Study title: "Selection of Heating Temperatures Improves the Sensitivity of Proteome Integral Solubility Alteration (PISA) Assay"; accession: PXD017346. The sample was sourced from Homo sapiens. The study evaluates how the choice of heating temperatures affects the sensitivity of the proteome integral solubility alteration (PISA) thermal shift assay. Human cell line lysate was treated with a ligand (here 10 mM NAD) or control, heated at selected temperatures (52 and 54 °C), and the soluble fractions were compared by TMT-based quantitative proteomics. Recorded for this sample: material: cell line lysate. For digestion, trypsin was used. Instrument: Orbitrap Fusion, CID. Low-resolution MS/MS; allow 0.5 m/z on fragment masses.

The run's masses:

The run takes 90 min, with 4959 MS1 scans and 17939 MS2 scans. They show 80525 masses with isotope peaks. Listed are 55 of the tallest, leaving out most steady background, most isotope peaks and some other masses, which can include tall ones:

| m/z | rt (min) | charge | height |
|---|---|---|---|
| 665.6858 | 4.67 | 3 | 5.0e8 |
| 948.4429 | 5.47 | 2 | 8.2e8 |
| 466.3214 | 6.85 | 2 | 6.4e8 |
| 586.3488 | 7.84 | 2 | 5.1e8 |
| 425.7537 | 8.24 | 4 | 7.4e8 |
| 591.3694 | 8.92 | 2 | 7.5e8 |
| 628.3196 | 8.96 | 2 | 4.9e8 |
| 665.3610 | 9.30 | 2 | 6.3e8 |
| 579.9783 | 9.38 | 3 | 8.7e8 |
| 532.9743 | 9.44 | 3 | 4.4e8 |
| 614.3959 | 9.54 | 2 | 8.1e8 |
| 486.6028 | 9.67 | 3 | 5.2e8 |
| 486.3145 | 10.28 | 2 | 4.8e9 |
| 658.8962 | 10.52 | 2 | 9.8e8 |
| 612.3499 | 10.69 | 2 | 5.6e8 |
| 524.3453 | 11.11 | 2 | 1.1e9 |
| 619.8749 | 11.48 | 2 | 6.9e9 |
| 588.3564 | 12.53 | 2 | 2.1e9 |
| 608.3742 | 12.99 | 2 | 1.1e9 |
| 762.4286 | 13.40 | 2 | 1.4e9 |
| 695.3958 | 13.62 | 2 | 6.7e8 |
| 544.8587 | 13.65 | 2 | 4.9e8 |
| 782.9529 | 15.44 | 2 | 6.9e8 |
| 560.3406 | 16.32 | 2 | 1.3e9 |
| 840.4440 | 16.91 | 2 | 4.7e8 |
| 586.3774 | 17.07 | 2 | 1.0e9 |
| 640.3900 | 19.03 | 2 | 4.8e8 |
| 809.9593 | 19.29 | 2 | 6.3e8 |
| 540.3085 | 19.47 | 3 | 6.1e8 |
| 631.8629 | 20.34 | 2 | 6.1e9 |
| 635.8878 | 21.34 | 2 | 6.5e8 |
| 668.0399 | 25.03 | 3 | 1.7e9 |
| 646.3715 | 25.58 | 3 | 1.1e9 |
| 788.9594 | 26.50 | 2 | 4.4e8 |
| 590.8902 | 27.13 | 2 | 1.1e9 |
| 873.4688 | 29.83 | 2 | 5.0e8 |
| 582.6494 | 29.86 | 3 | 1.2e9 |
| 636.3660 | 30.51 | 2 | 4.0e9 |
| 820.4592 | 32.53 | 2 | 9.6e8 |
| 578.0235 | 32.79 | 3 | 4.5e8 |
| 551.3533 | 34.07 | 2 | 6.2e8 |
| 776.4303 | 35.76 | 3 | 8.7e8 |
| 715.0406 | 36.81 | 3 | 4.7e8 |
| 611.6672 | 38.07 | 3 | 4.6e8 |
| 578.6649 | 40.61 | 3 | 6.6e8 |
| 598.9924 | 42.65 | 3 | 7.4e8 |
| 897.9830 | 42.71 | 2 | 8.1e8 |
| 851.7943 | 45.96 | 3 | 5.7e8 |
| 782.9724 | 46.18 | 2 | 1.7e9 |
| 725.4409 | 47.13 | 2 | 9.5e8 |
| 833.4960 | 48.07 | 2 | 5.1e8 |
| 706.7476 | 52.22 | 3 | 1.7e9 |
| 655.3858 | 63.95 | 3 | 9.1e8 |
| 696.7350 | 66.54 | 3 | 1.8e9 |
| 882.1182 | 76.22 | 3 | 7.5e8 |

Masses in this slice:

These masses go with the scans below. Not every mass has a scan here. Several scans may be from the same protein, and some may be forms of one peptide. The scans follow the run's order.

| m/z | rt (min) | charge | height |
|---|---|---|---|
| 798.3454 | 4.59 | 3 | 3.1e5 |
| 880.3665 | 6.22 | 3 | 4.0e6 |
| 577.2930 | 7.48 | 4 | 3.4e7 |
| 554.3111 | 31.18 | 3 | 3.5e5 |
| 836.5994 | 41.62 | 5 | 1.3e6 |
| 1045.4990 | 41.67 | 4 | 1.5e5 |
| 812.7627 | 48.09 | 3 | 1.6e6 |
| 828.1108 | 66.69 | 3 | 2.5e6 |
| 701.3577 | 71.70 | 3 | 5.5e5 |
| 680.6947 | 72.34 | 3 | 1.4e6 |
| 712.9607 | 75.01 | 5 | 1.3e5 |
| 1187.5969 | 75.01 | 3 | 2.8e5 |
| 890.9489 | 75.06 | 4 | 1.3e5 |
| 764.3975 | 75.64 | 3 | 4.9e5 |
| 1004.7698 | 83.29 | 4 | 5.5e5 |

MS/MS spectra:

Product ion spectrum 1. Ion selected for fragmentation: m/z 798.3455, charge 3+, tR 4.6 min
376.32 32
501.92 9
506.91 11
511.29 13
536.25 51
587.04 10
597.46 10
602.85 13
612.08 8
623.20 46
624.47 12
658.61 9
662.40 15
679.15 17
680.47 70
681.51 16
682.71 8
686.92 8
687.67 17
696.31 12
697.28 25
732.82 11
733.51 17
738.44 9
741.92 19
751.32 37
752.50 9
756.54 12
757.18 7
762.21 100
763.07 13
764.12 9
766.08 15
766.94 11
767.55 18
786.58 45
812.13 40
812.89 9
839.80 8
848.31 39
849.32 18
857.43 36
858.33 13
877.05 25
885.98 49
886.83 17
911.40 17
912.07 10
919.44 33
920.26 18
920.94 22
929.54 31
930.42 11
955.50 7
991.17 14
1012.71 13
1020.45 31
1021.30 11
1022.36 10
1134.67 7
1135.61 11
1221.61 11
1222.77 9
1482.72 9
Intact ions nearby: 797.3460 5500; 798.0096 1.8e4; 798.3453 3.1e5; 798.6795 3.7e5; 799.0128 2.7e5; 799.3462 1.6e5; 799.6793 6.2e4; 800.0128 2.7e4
Identified fragments: 376.32 -> y1; 536.25 -> y2; 623.20 -> y3; 680.47 -> y4; 751.32 -> y5; 911.40 -> y6; 506.91 -> y7++; 658.61 -> y10++; 687.67 -> y11++; 848.31 -> b5; 919.44 -> b6; 1020.45 -> b7; 1221.61 -> b10; 1482.72 -> b12; 741.92 -> b12++; 857.43 -> b14++; 885.98 -> b15++; 929.54 -> b16++; 662.40 -> y4-H2O; 732.82 -> b12-H2O++; 877.05 -> b15-H2O++; 681.51 -> y4 isotope; 752.50 -> y5 isotope; 849.32 -> b5 isotope; 920.26 -> b6 isotope; 1021.30 -> b7 isotope; 1222.77 -> b10 isotope
Hits:
1. [TMT6plex]-PNC[Carbamidomethyl]SC[Carbamidomethyl]ATGGSC[Carbamidomethyl]TC[Carbamidomethyl]AGSC[Carbamidomethyl]K[TMT6plex] (prob. 0.99)
From: Metallothionein-1E (MT1E, P04732)

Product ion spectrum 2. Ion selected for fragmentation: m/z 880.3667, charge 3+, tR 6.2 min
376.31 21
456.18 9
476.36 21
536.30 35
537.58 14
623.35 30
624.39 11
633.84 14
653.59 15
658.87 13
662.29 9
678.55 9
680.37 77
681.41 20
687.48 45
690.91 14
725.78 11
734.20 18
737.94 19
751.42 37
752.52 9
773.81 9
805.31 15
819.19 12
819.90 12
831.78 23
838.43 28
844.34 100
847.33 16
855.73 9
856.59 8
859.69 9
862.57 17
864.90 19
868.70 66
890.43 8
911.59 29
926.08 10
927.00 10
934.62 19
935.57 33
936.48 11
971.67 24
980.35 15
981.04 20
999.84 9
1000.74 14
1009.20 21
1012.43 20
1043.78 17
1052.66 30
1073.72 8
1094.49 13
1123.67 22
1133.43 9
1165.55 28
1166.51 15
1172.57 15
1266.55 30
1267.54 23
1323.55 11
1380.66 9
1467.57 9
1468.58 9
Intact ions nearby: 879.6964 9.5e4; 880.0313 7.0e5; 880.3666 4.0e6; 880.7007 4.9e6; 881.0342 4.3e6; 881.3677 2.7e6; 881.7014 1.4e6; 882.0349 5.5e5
Relative to scan 1, the neutral mass is about 246.06 Da heavier. The peaks in common include scan 1's y1, y2, y3, y4, y5, y6, y10++ and y11++. Moved by the same mass, divided by the ion's charge: that scan's b5 to 1094.49 (b7 here), b6 to 1165.55 (b8 here), b7 to 1266.55 (b9 here), b10 to 1467.57 (b12 here), b12++ to 864.90 (b14++ here).
Identified fragments: 376.31 -> y1; 536.30 -> y2; 623.35 -> y3; 680.37 -> y4; 751.42 -> y5; 911.59 -> y6; 1012.43 -> y7; 1172.57 -> y8; 658.87 -> y10++; 687.48 -> y11++; 737.94 -> y12++; 476.36 -> b2; 847.33 -> b5; 1094.49 -> b7; 1165.55 -> b8; 1266.55 -> b9; 1323.55 -> b10; 1380.66 -> b11; 690.91 -> b11++; 1467.57 -> b12; 864.90 -> b14++; 980.35 -> b16++; 1009.20 -> b17++; 1052.66 -> b18++; 844.34 -> y14-H2O++; 805.31 -> b13-H2O++; 1123.67 -> b19-H2O++; 662.29 -> b10++ or y4-H2O; 624.39 -> y3 isotope; 681.41 -> y4 isotope; 752.52 -> y5 isotope; 1166.51 -> b8 isotope; 1267.54 -> b9 isotope; 1468.58 -> b12 isotope
Hits:
1. [TMT6plex]-MDPNC[Carbamidomethyl]SC[Carbamidomethyl]ATGGSC[Carbamidomethyl]TC[Carbamidomethyl]AGSC[Carbamidomethyl]K[TMT6plex] (prob. 0.99)
From: Metallothionein-1E (MT1E, P04732)

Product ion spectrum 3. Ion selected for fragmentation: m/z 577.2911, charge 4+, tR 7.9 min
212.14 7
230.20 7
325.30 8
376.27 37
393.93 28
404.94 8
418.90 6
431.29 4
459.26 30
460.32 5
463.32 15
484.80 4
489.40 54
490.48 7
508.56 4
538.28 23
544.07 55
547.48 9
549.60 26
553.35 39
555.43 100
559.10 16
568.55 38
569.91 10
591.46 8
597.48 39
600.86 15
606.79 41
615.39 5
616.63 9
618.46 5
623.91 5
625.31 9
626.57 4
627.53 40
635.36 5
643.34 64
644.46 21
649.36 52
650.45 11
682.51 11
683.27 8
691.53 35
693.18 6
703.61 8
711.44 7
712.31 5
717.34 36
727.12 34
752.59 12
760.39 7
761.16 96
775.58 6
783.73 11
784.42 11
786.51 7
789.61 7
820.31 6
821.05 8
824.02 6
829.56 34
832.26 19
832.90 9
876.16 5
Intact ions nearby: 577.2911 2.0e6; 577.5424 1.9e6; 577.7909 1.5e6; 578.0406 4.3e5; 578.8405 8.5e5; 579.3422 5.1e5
Identified fragments: 376.27 -> y1; 489.40 -> y2; 649.36 -> y3; 325.30 -> y3++; 786.51 -> y4; 393.93 -> y4++; 627.53 -> y8++; 691.53 -> y9++; 727.12 -> y10++; 783.73 -> y11++; 832.26 -> y12++; 555.43 -> y12+++; 616.63 -> y14+++; 459.26 -> b3; 643.34 -> b5; 463.32 -> b8++; 761.16 -> b13++; 829.56 -> b14++; 682.51 -> y9-H2O++; 538.28 -> b4-H2O; 625.31 -> b5-H2O; 431.29 -> a3; 615.39 -> a5; 460.32 -> b3 isotope; 490.48 -> y2 isotope; 644.46 -> b5 isotope; 650.45 -> y3 isotope
Hits:
1. [TMT6plex]-ASAPSPNAQVAC[Carbamidomethyl]DHC[Carbamidomethyl]LK[TMT6plex] with a sodium ion in place of a proton (+21.982 Da); the site is not settled (prob. 0.90)
From: E3 ubiquitin/ISG15 ligase TRIM25 (TRIM25, Q14258)

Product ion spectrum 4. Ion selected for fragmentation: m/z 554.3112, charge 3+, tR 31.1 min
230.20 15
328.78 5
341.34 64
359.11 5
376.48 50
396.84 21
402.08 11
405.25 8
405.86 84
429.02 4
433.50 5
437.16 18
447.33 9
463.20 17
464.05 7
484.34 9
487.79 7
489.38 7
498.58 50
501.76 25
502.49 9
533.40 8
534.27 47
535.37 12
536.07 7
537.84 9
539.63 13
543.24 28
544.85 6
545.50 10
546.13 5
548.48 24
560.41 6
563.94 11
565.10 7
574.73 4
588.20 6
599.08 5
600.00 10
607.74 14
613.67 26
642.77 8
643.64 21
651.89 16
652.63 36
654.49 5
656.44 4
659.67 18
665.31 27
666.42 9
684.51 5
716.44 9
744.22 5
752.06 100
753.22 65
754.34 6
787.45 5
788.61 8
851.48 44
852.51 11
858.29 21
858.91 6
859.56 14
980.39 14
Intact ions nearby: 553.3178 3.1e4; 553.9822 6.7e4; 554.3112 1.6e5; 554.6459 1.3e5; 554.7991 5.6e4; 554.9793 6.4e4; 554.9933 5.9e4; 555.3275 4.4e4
Identified fragments: 376.48 -> y1; 447.33 -> y2; 560.41 -> y3; 659.67 -> y4; 405.86 -> y5++; 544.85 -> y7++; 651.89 -> y9++; 851.48 -> b5; 501.76 -> b6++; 536.07 -> y7-H2O++; 599.08 -> b8-H2O++; 548.48 -> prec-H2O+++; 852.51 -> b5 isotope
Hits:
1. [TMT6plex]-ETLYDEVLAK[TMT6plex] with a sodium ion in place of a proton (+21.982 Da); the site is not settled (prob. 0.90)
From: Kinectin (KTN1, Q86UP2)

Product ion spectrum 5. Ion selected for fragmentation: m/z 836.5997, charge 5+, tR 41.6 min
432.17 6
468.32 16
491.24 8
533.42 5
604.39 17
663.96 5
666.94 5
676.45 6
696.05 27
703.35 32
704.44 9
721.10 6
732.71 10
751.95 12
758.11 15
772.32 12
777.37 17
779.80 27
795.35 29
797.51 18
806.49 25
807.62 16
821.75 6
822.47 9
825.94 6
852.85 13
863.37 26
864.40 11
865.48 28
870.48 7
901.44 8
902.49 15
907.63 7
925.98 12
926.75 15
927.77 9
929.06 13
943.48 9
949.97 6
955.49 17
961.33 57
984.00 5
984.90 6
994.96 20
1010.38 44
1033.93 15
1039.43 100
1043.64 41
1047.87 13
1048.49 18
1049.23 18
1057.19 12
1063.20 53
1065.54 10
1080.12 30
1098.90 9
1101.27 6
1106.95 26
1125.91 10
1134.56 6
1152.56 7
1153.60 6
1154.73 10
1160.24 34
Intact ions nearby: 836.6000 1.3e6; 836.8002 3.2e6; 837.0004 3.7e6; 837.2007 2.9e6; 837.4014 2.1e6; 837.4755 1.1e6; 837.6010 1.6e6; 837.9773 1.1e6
Identified fragments: 468.32 -> y4; 806.49 -> y7; 943.48 -> y8; 994.96 -> y17++; 1106.95 -> y19++; 907.63 -> y23+++; 491.24 -> b2; 604.39 -> b3; 703.35 -> b4; 863.37 -> b5; 1065.54 -> b7; 1152.56 -> b8; 984.00 -> b14++; 1134.56 -> b8-H2O; 925.98 -> y16++ or b21+++; 704.44 -> b4 isotope; 807.62 -> y7 isotope; 864.40 -> b5 isotope
Hits:
1. [TMT6plex]-TC[Carbamidomethyl]LVC[Carbamidomethyl]MASFC[Carbamidomethyl]QEHLQPHFDSPAFQDHPLQPPVR (prob. 0.99)
From: E3 ubiquitin/ISG15 ligase TRIM25 (TRIM25, Q14258)

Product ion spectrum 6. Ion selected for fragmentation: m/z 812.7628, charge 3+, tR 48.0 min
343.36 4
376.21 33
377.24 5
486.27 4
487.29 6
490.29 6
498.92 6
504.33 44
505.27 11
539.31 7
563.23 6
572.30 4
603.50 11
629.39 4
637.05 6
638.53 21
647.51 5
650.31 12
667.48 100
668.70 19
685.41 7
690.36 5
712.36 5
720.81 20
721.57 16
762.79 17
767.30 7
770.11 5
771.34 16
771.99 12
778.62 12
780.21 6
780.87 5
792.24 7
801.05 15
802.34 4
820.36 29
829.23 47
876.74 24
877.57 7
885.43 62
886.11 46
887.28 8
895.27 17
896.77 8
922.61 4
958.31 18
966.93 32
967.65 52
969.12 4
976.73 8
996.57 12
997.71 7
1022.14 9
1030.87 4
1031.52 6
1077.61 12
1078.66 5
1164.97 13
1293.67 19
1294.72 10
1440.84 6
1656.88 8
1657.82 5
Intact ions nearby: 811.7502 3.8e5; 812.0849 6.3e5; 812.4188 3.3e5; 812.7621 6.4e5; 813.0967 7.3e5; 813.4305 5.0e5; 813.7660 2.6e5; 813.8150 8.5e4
Identified fragments: 376.21 -> y1; 504.33 -> y2; 667.48 -> y3; 895.27 -> y5; 996.57 -> y6; 498.92 -> y6++; 572.30 -> y7++; 637.05 -> y8++; 343.36 -> b1; 490.29 -> b2; 603.50 -> b3; 690.36 -> b4; 976.73 -> b7; 1077.61 -> b8; 539.31 -> b8++; 1293.67 -> b10; 647.51 -> b10++; 1440.84 -> b11; 720.81 -> b11++; 771.34 -> b12++; 1656.88 -> b13; 829.23 -> b13++; 885.43 -> b14++; 966.93 -> b15++; 486.27 -> y2-H2O; 487.29 -> y2-NH3; 650.31 -> y3-NH3; 638.53 -> b10-H2O++; 876.74 -> b14-H2O++; 1022.14 -> b16-H2O++; 820.36 -> b13-H2O++ or b13-NH3++; 377.24 -> y1 isotope; 505.27 -> y2 isotope; 997.71 -> y6 isotope; 1078.66 -> b8 isotope; 1294.72 -> b10 isotope; 1657.82 -> b13 isotope
Hits:
1. [TMT6plex]-LFLSDGNTSEFTDIYQK[TMT6plex] (prob. 0.99)
From: Inhibitor of Bruton tyrosine kinase (IBTK, Q9P2D0)

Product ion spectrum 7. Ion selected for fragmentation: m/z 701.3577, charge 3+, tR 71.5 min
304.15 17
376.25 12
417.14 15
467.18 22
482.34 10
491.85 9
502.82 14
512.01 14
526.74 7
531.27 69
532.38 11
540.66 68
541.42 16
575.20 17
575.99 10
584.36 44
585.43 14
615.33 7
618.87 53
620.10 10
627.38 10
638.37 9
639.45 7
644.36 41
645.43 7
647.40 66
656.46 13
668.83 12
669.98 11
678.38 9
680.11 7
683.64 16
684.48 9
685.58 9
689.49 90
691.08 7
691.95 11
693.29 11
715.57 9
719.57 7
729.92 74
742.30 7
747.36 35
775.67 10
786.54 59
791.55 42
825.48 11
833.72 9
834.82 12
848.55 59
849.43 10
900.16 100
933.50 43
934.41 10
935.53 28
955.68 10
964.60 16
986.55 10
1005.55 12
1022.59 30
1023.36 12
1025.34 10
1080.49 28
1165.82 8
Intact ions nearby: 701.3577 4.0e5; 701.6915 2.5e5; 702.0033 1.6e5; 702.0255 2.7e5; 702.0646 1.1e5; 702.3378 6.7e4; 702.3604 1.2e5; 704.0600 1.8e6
Identified fragments: 304.15 -> y2; 417.14 -> y3; 644.36 -> y5; 791.55 -> y6; 848.55 -> y7; 935.53 -> y8; 1022.59 -> y9; 512.01 -> y9++; 678.38 -> y11++; 747.36 -> b5; 933.50 -> b6; 1080.49 -> b7; 584.36 -> b8++; 656.46 -> b10++; 729.92 -> b11++; 900.16 -> b14++; 964.60 -> b15++; 618.87 -> b9-H2O++; 647.40 -> b10-H2O++; 955.68 -> b15-H2O++; 531.27 -> y4 or b3; 786.54 -> y13++ or b12++; 645.43 -> y5 isotope; 849.43 -> y7 isotope; 934.41 -> b6 isotope
Hits:
1. [TMT6plex]-GMLSEWFSSGFLNLER (prob. 0.99)
From: Malonyl-CoA decarboxylase, mitochondrial (MLYCD, O95822)

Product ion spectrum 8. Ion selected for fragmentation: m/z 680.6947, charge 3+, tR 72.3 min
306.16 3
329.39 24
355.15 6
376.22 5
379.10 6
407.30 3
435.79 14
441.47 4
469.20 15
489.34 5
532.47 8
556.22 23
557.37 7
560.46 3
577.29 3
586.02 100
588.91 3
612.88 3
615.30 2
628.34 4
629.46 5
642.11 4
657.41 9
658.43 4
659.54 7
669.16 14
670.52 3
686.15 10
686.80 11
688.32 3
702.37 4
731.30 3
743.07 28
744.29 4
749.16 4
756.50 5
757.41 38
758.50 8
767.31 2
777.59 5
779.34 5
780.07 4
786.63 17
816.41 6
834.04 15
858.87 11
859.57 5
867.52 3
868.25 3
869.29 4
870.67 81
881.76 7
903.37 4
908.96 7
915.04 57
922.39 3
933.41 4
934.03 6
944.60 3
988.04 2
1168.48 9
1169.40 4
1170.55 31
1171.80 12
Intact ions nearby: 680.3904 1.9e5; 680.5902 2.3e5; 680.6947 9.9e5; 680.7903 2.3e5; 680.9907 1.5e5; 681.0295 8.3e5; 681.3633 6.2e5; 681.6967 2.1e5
Identified fragments: 306.16 -> y2; 469.20 -> y3; 556.22 -> y4; 669.16 -> y5; 816.41 -> y6; 944.60 -> y7; 1170.55 -> y9; 586.02 -> y9++; 628.34 -> b4; 757.41 -> b5; 870.67 -> b6; 435.79 -> b6++; 612.88 -> b9++; 686.80 -> b10++; 743.07 -> b11++; 786.63 -> b12++; 858.87 -> b13-H2O++; 758.50 -> b5 isotope
Hits:
1. [TMT6plex]-DVLAEIPEQFLSYMR (prob. 0.99)
From: Copine-8 (CPNE8, Q86YQ8)

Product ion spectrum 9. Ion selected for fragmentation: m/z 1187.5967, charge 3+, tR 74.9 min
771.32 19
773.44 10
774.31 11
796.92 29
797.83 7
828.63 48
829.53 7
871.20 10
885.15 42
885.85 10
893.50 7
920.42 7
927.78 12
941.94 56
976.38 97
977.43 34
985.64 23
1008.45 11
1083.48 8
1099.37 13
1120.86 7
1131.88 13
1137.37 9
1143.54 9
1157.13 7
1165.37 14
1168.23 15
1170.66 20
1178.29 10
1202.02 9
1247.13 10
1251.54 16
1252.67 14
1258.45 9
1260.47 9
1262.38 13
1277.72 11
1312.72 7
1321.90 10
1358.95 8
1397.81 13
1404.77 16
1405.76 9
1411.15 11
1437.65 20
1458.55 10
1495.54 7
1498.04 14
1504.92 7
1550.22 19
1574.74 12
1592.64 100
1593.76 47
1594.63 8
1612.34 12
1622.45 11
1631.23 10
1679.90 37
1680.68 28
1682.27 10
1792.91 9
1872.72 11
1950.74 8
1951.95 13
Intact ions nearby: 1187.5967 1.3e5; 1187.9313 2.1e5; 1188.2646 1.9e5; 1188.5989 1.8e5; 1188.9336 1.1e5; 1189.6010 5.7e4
Identified fragments: 1008.45 -> y10; 1251.54 -> y12; 1495.54 -> y14; 1592.64 -> y15; 796.92 -> y15++; 1679.90 -> y16; 1792.91 -> y17; 1631.23 -> y29++; 773.44 -> b5; 1404.77 -> b10; 771.32 -> b11++; 828.63 -> b12++; 885.15 -> b13++; 941.94 -> b14++; 1550.22 -> b26++; 1252.67 -> y12 isotope; 1405.76 -> b10 isotope; 1593.76 -> y15 isotope
Hits:
1. [TMT6plex]-APVYLFEQVQHNLLSPPFGWASGSQDSNSR (prob. 0.98)
From: E3 ubiquitin-protein ligase UBR4 (UBR4, Q5T4S7)

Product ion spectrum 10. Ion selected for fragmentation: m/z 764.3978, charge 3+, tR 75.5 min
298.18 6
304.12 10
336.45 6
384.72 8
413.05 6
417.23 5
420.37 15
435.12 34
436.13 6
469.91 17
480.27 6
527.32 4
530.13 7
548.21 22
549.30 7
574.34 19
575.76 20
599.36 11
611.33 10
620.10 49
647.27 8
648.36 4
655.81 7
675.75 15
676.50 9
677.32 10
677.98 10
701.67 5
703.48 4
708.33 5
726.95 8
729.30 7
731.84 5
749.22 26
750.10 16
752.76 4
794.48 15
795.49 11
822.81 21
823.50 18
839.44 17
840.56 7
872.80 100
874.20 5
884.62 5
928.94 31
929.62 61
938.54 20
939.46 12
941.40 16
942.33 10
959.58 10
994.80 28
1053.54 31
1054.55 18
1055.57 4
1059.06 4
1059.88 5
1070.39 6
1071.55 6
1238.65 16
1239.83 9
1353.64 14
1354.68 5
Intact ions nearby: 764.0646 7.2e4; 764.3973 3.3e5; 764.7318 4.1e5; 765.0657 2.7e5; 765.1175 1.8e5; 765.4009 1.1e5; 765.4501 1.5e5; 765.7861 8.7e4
Identified fragments: 304.12 -> y2; 435.12 -> y3; 548.21 -> y4; 647.27 -> y5; 794.48 -> y6; 941.40 -> y7; 1070.39 -> y8; 1238.65 -> y10; 620.10 -> y10++; 1353.64 -> y11; 677.32 -> y11++; 726.95 -> y12++; 574.34 -> b3; 384.72 -> b5++; 839.44 -> b6; 420.37 -> b6++; 938.54 -> b7; 469.91 -> b7++; 1053.54 -> b8; 575.76 -> b9++; 675.75 -> b11++; 749.22 -> b12++; 822.81 -> b13++; 872.80 -> b14++; 928.94 -> b15++; 994.80 -> b16++; 1059.06 -> b17++; 417.23 -> y3-H2O; 436.13 -> y3 isotope; 549.30 -> y4 isotope; 648.36 -> y5 isotope; 840.56 -> b6 isotope; 939.46 -> b7 isotope; 942.33 -> y7 isotope; 1054.55 -> b8 isotope; 1239.83 -> y10 isotope; 1354.68 -> y11 isotope
Hits:
1. [TMT6plex]-VNMPPAVDPAEFFVLMER (prob. 0.99)
From: Small ribosomal subunit protein mS26 (MRPS26, Q9BYN8)

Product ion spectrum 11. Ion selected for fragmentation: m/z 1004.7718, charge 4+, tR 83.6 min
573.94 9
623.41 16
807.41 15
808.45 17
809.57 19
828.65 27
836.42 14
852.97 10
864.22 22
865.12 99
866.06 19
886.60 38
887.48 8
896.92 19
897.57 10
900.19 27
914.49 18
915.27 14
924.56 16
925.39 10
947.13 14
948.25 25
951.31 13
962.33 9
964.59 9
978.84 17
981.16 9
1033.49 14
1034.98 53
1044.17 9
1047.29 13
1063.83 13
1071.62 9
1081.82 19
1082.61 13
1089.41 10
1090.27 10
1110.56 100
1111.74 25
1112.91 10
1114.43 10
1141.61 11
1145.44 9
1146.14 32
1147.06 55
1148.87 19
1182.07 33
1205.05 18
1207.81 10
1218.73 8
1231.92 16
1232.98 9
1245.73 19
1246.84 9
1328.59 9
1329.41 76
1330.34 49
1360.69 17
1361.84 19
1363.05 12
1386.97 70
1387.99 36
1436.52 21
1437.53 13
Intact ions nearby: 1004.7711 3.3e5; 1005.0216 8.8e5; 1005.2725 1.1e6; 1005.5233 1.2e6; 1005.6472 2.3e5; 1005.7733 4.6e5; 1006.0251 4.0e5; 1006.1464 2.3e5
Identified fragments: 809.57 -> y14++; 947.13 -> y17++; 1081.82 -> y20++; 1110.56 -> y21++; 807.41 -> b5; 1033.49 -> b7; 1245.73 -> b9; 1360.69 -> b10; 836.42 -> y7-NH3; 886.60 -> y26+++ or b6-H2O; 1246.84 -> b9 isotope
Hits:
1. [TMT6plex]-DVTFDPELVDPVVAAGAVVTSSGIVFFSNPAHPEFR (prob. 0.90)
From: Sialidase-1 (NEU1, Q99519)

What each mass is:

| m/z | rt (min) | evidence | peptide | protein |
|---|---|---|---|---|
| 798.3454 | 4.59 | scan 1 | [TMT6plex]-PNC[Carbamidomethyl]SC[Carbamidomethyl]ATGGSC[Carbamidomethyl]TC[Carbamidomethyl]AGSC[Carbamidomethyl]K[TMT6plex] | MT1E |
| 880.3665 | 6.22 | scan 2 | [TMT6plex]-MDPNC[Carbamidomethyl]SC[Carbamidomethyl]ATGGSC[Carbamidomethyl]TC[Carbamidomethyl]AGSC[Carbamidomethyl]K[TMT6plex] | MT1E |
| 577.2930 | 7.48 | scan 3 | [TMT6plex]-ASAPSPNAQVAC[Carbamidomethyl]DHC[Carbamidomethyl]LK[TMT6plex] and a sodium ion in place of a proton (+21.982 Da), position not fixed by the fragments | TRIM25 |
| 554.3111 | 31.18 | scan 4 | [TMT6plex]-ETLYDEVLAK[TMT6plex] and a sodium ion in place of a proton (+21.982 Da), position not fixed by the fragments | KTN1 |
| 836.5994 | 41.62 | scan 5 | [TMT6plex]-TC[Carbamidomethyl]LVC[Carbamidomethyl]MASFC[Carbamidomethyl]QEHLQPHFDSPAFQDHPLQPPVR | TRIM25 |
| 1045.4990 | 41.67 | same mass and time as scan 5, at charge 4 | [TMT6plex]-TC[Carbamidomethyl]LVC[Carbamidomethyl]MASFC[Carbamidomethyl]QEHLQPHFDSPAFQDHPLQPPVR | TRIM25 |
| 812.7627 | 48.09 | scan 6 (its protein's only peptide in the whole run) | [TMT6plex]-LFLSDGNTSEFTDIYQK[TMT6plex] | IBTK (rests on one peptide) |
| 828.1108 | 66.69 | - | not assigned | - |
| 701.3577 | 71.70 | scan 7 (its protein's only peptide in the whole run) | [TMT6plex]-GMLSEWFSSGFLNLER | MLYCD (rests on one peptide) |
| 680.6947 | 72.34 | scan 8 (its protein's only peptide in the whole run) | [TMT6plex]-DVLAEIPEQFLSYMR | CPNE8 (rests on one peptide) |
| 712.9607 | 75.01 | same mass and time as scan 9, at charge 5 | [TMT6plex]-APVYLFEQVQHNLLSPPFGWASGSQDSNSR | UBR4 |
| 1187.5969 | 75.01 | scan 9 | [TMT6plex]-APVYLFEQVQHNLLSPPFGWASGSQDSNSR | UBR4 |
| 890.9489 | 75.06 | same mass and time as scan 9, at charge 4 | [TMT6plex]-APVYLFEQVQHNLLSPPFGWASGSQDSNSR | UBR4 |
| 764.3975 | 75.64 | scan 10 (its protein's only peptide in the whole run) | [TMT6plex]-VNMPPAVDPAEFFVLMER | MRPS26 (rests on one peptide) |
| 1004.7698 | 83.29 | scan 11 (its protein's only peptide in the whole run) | [TMT6plex]-DVTFDPELVDPVVAAGAVVTSSGIVFFSNPAHPEFR | NEU1 (rests on one peptide) |

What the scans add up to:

- Scans 1 and 2: 2 peptides of Metallothionein-1E (MT1E, P04732). These scans cover residues 1-20 of its 61 residues.
- Scans 3 and 5: 2 peptides of E3 ubiquitin/ISG15 ligase TRIM25 (TRIM25, Q14258). These scans cover residues 96-112 and 118-150 of its 630 residues.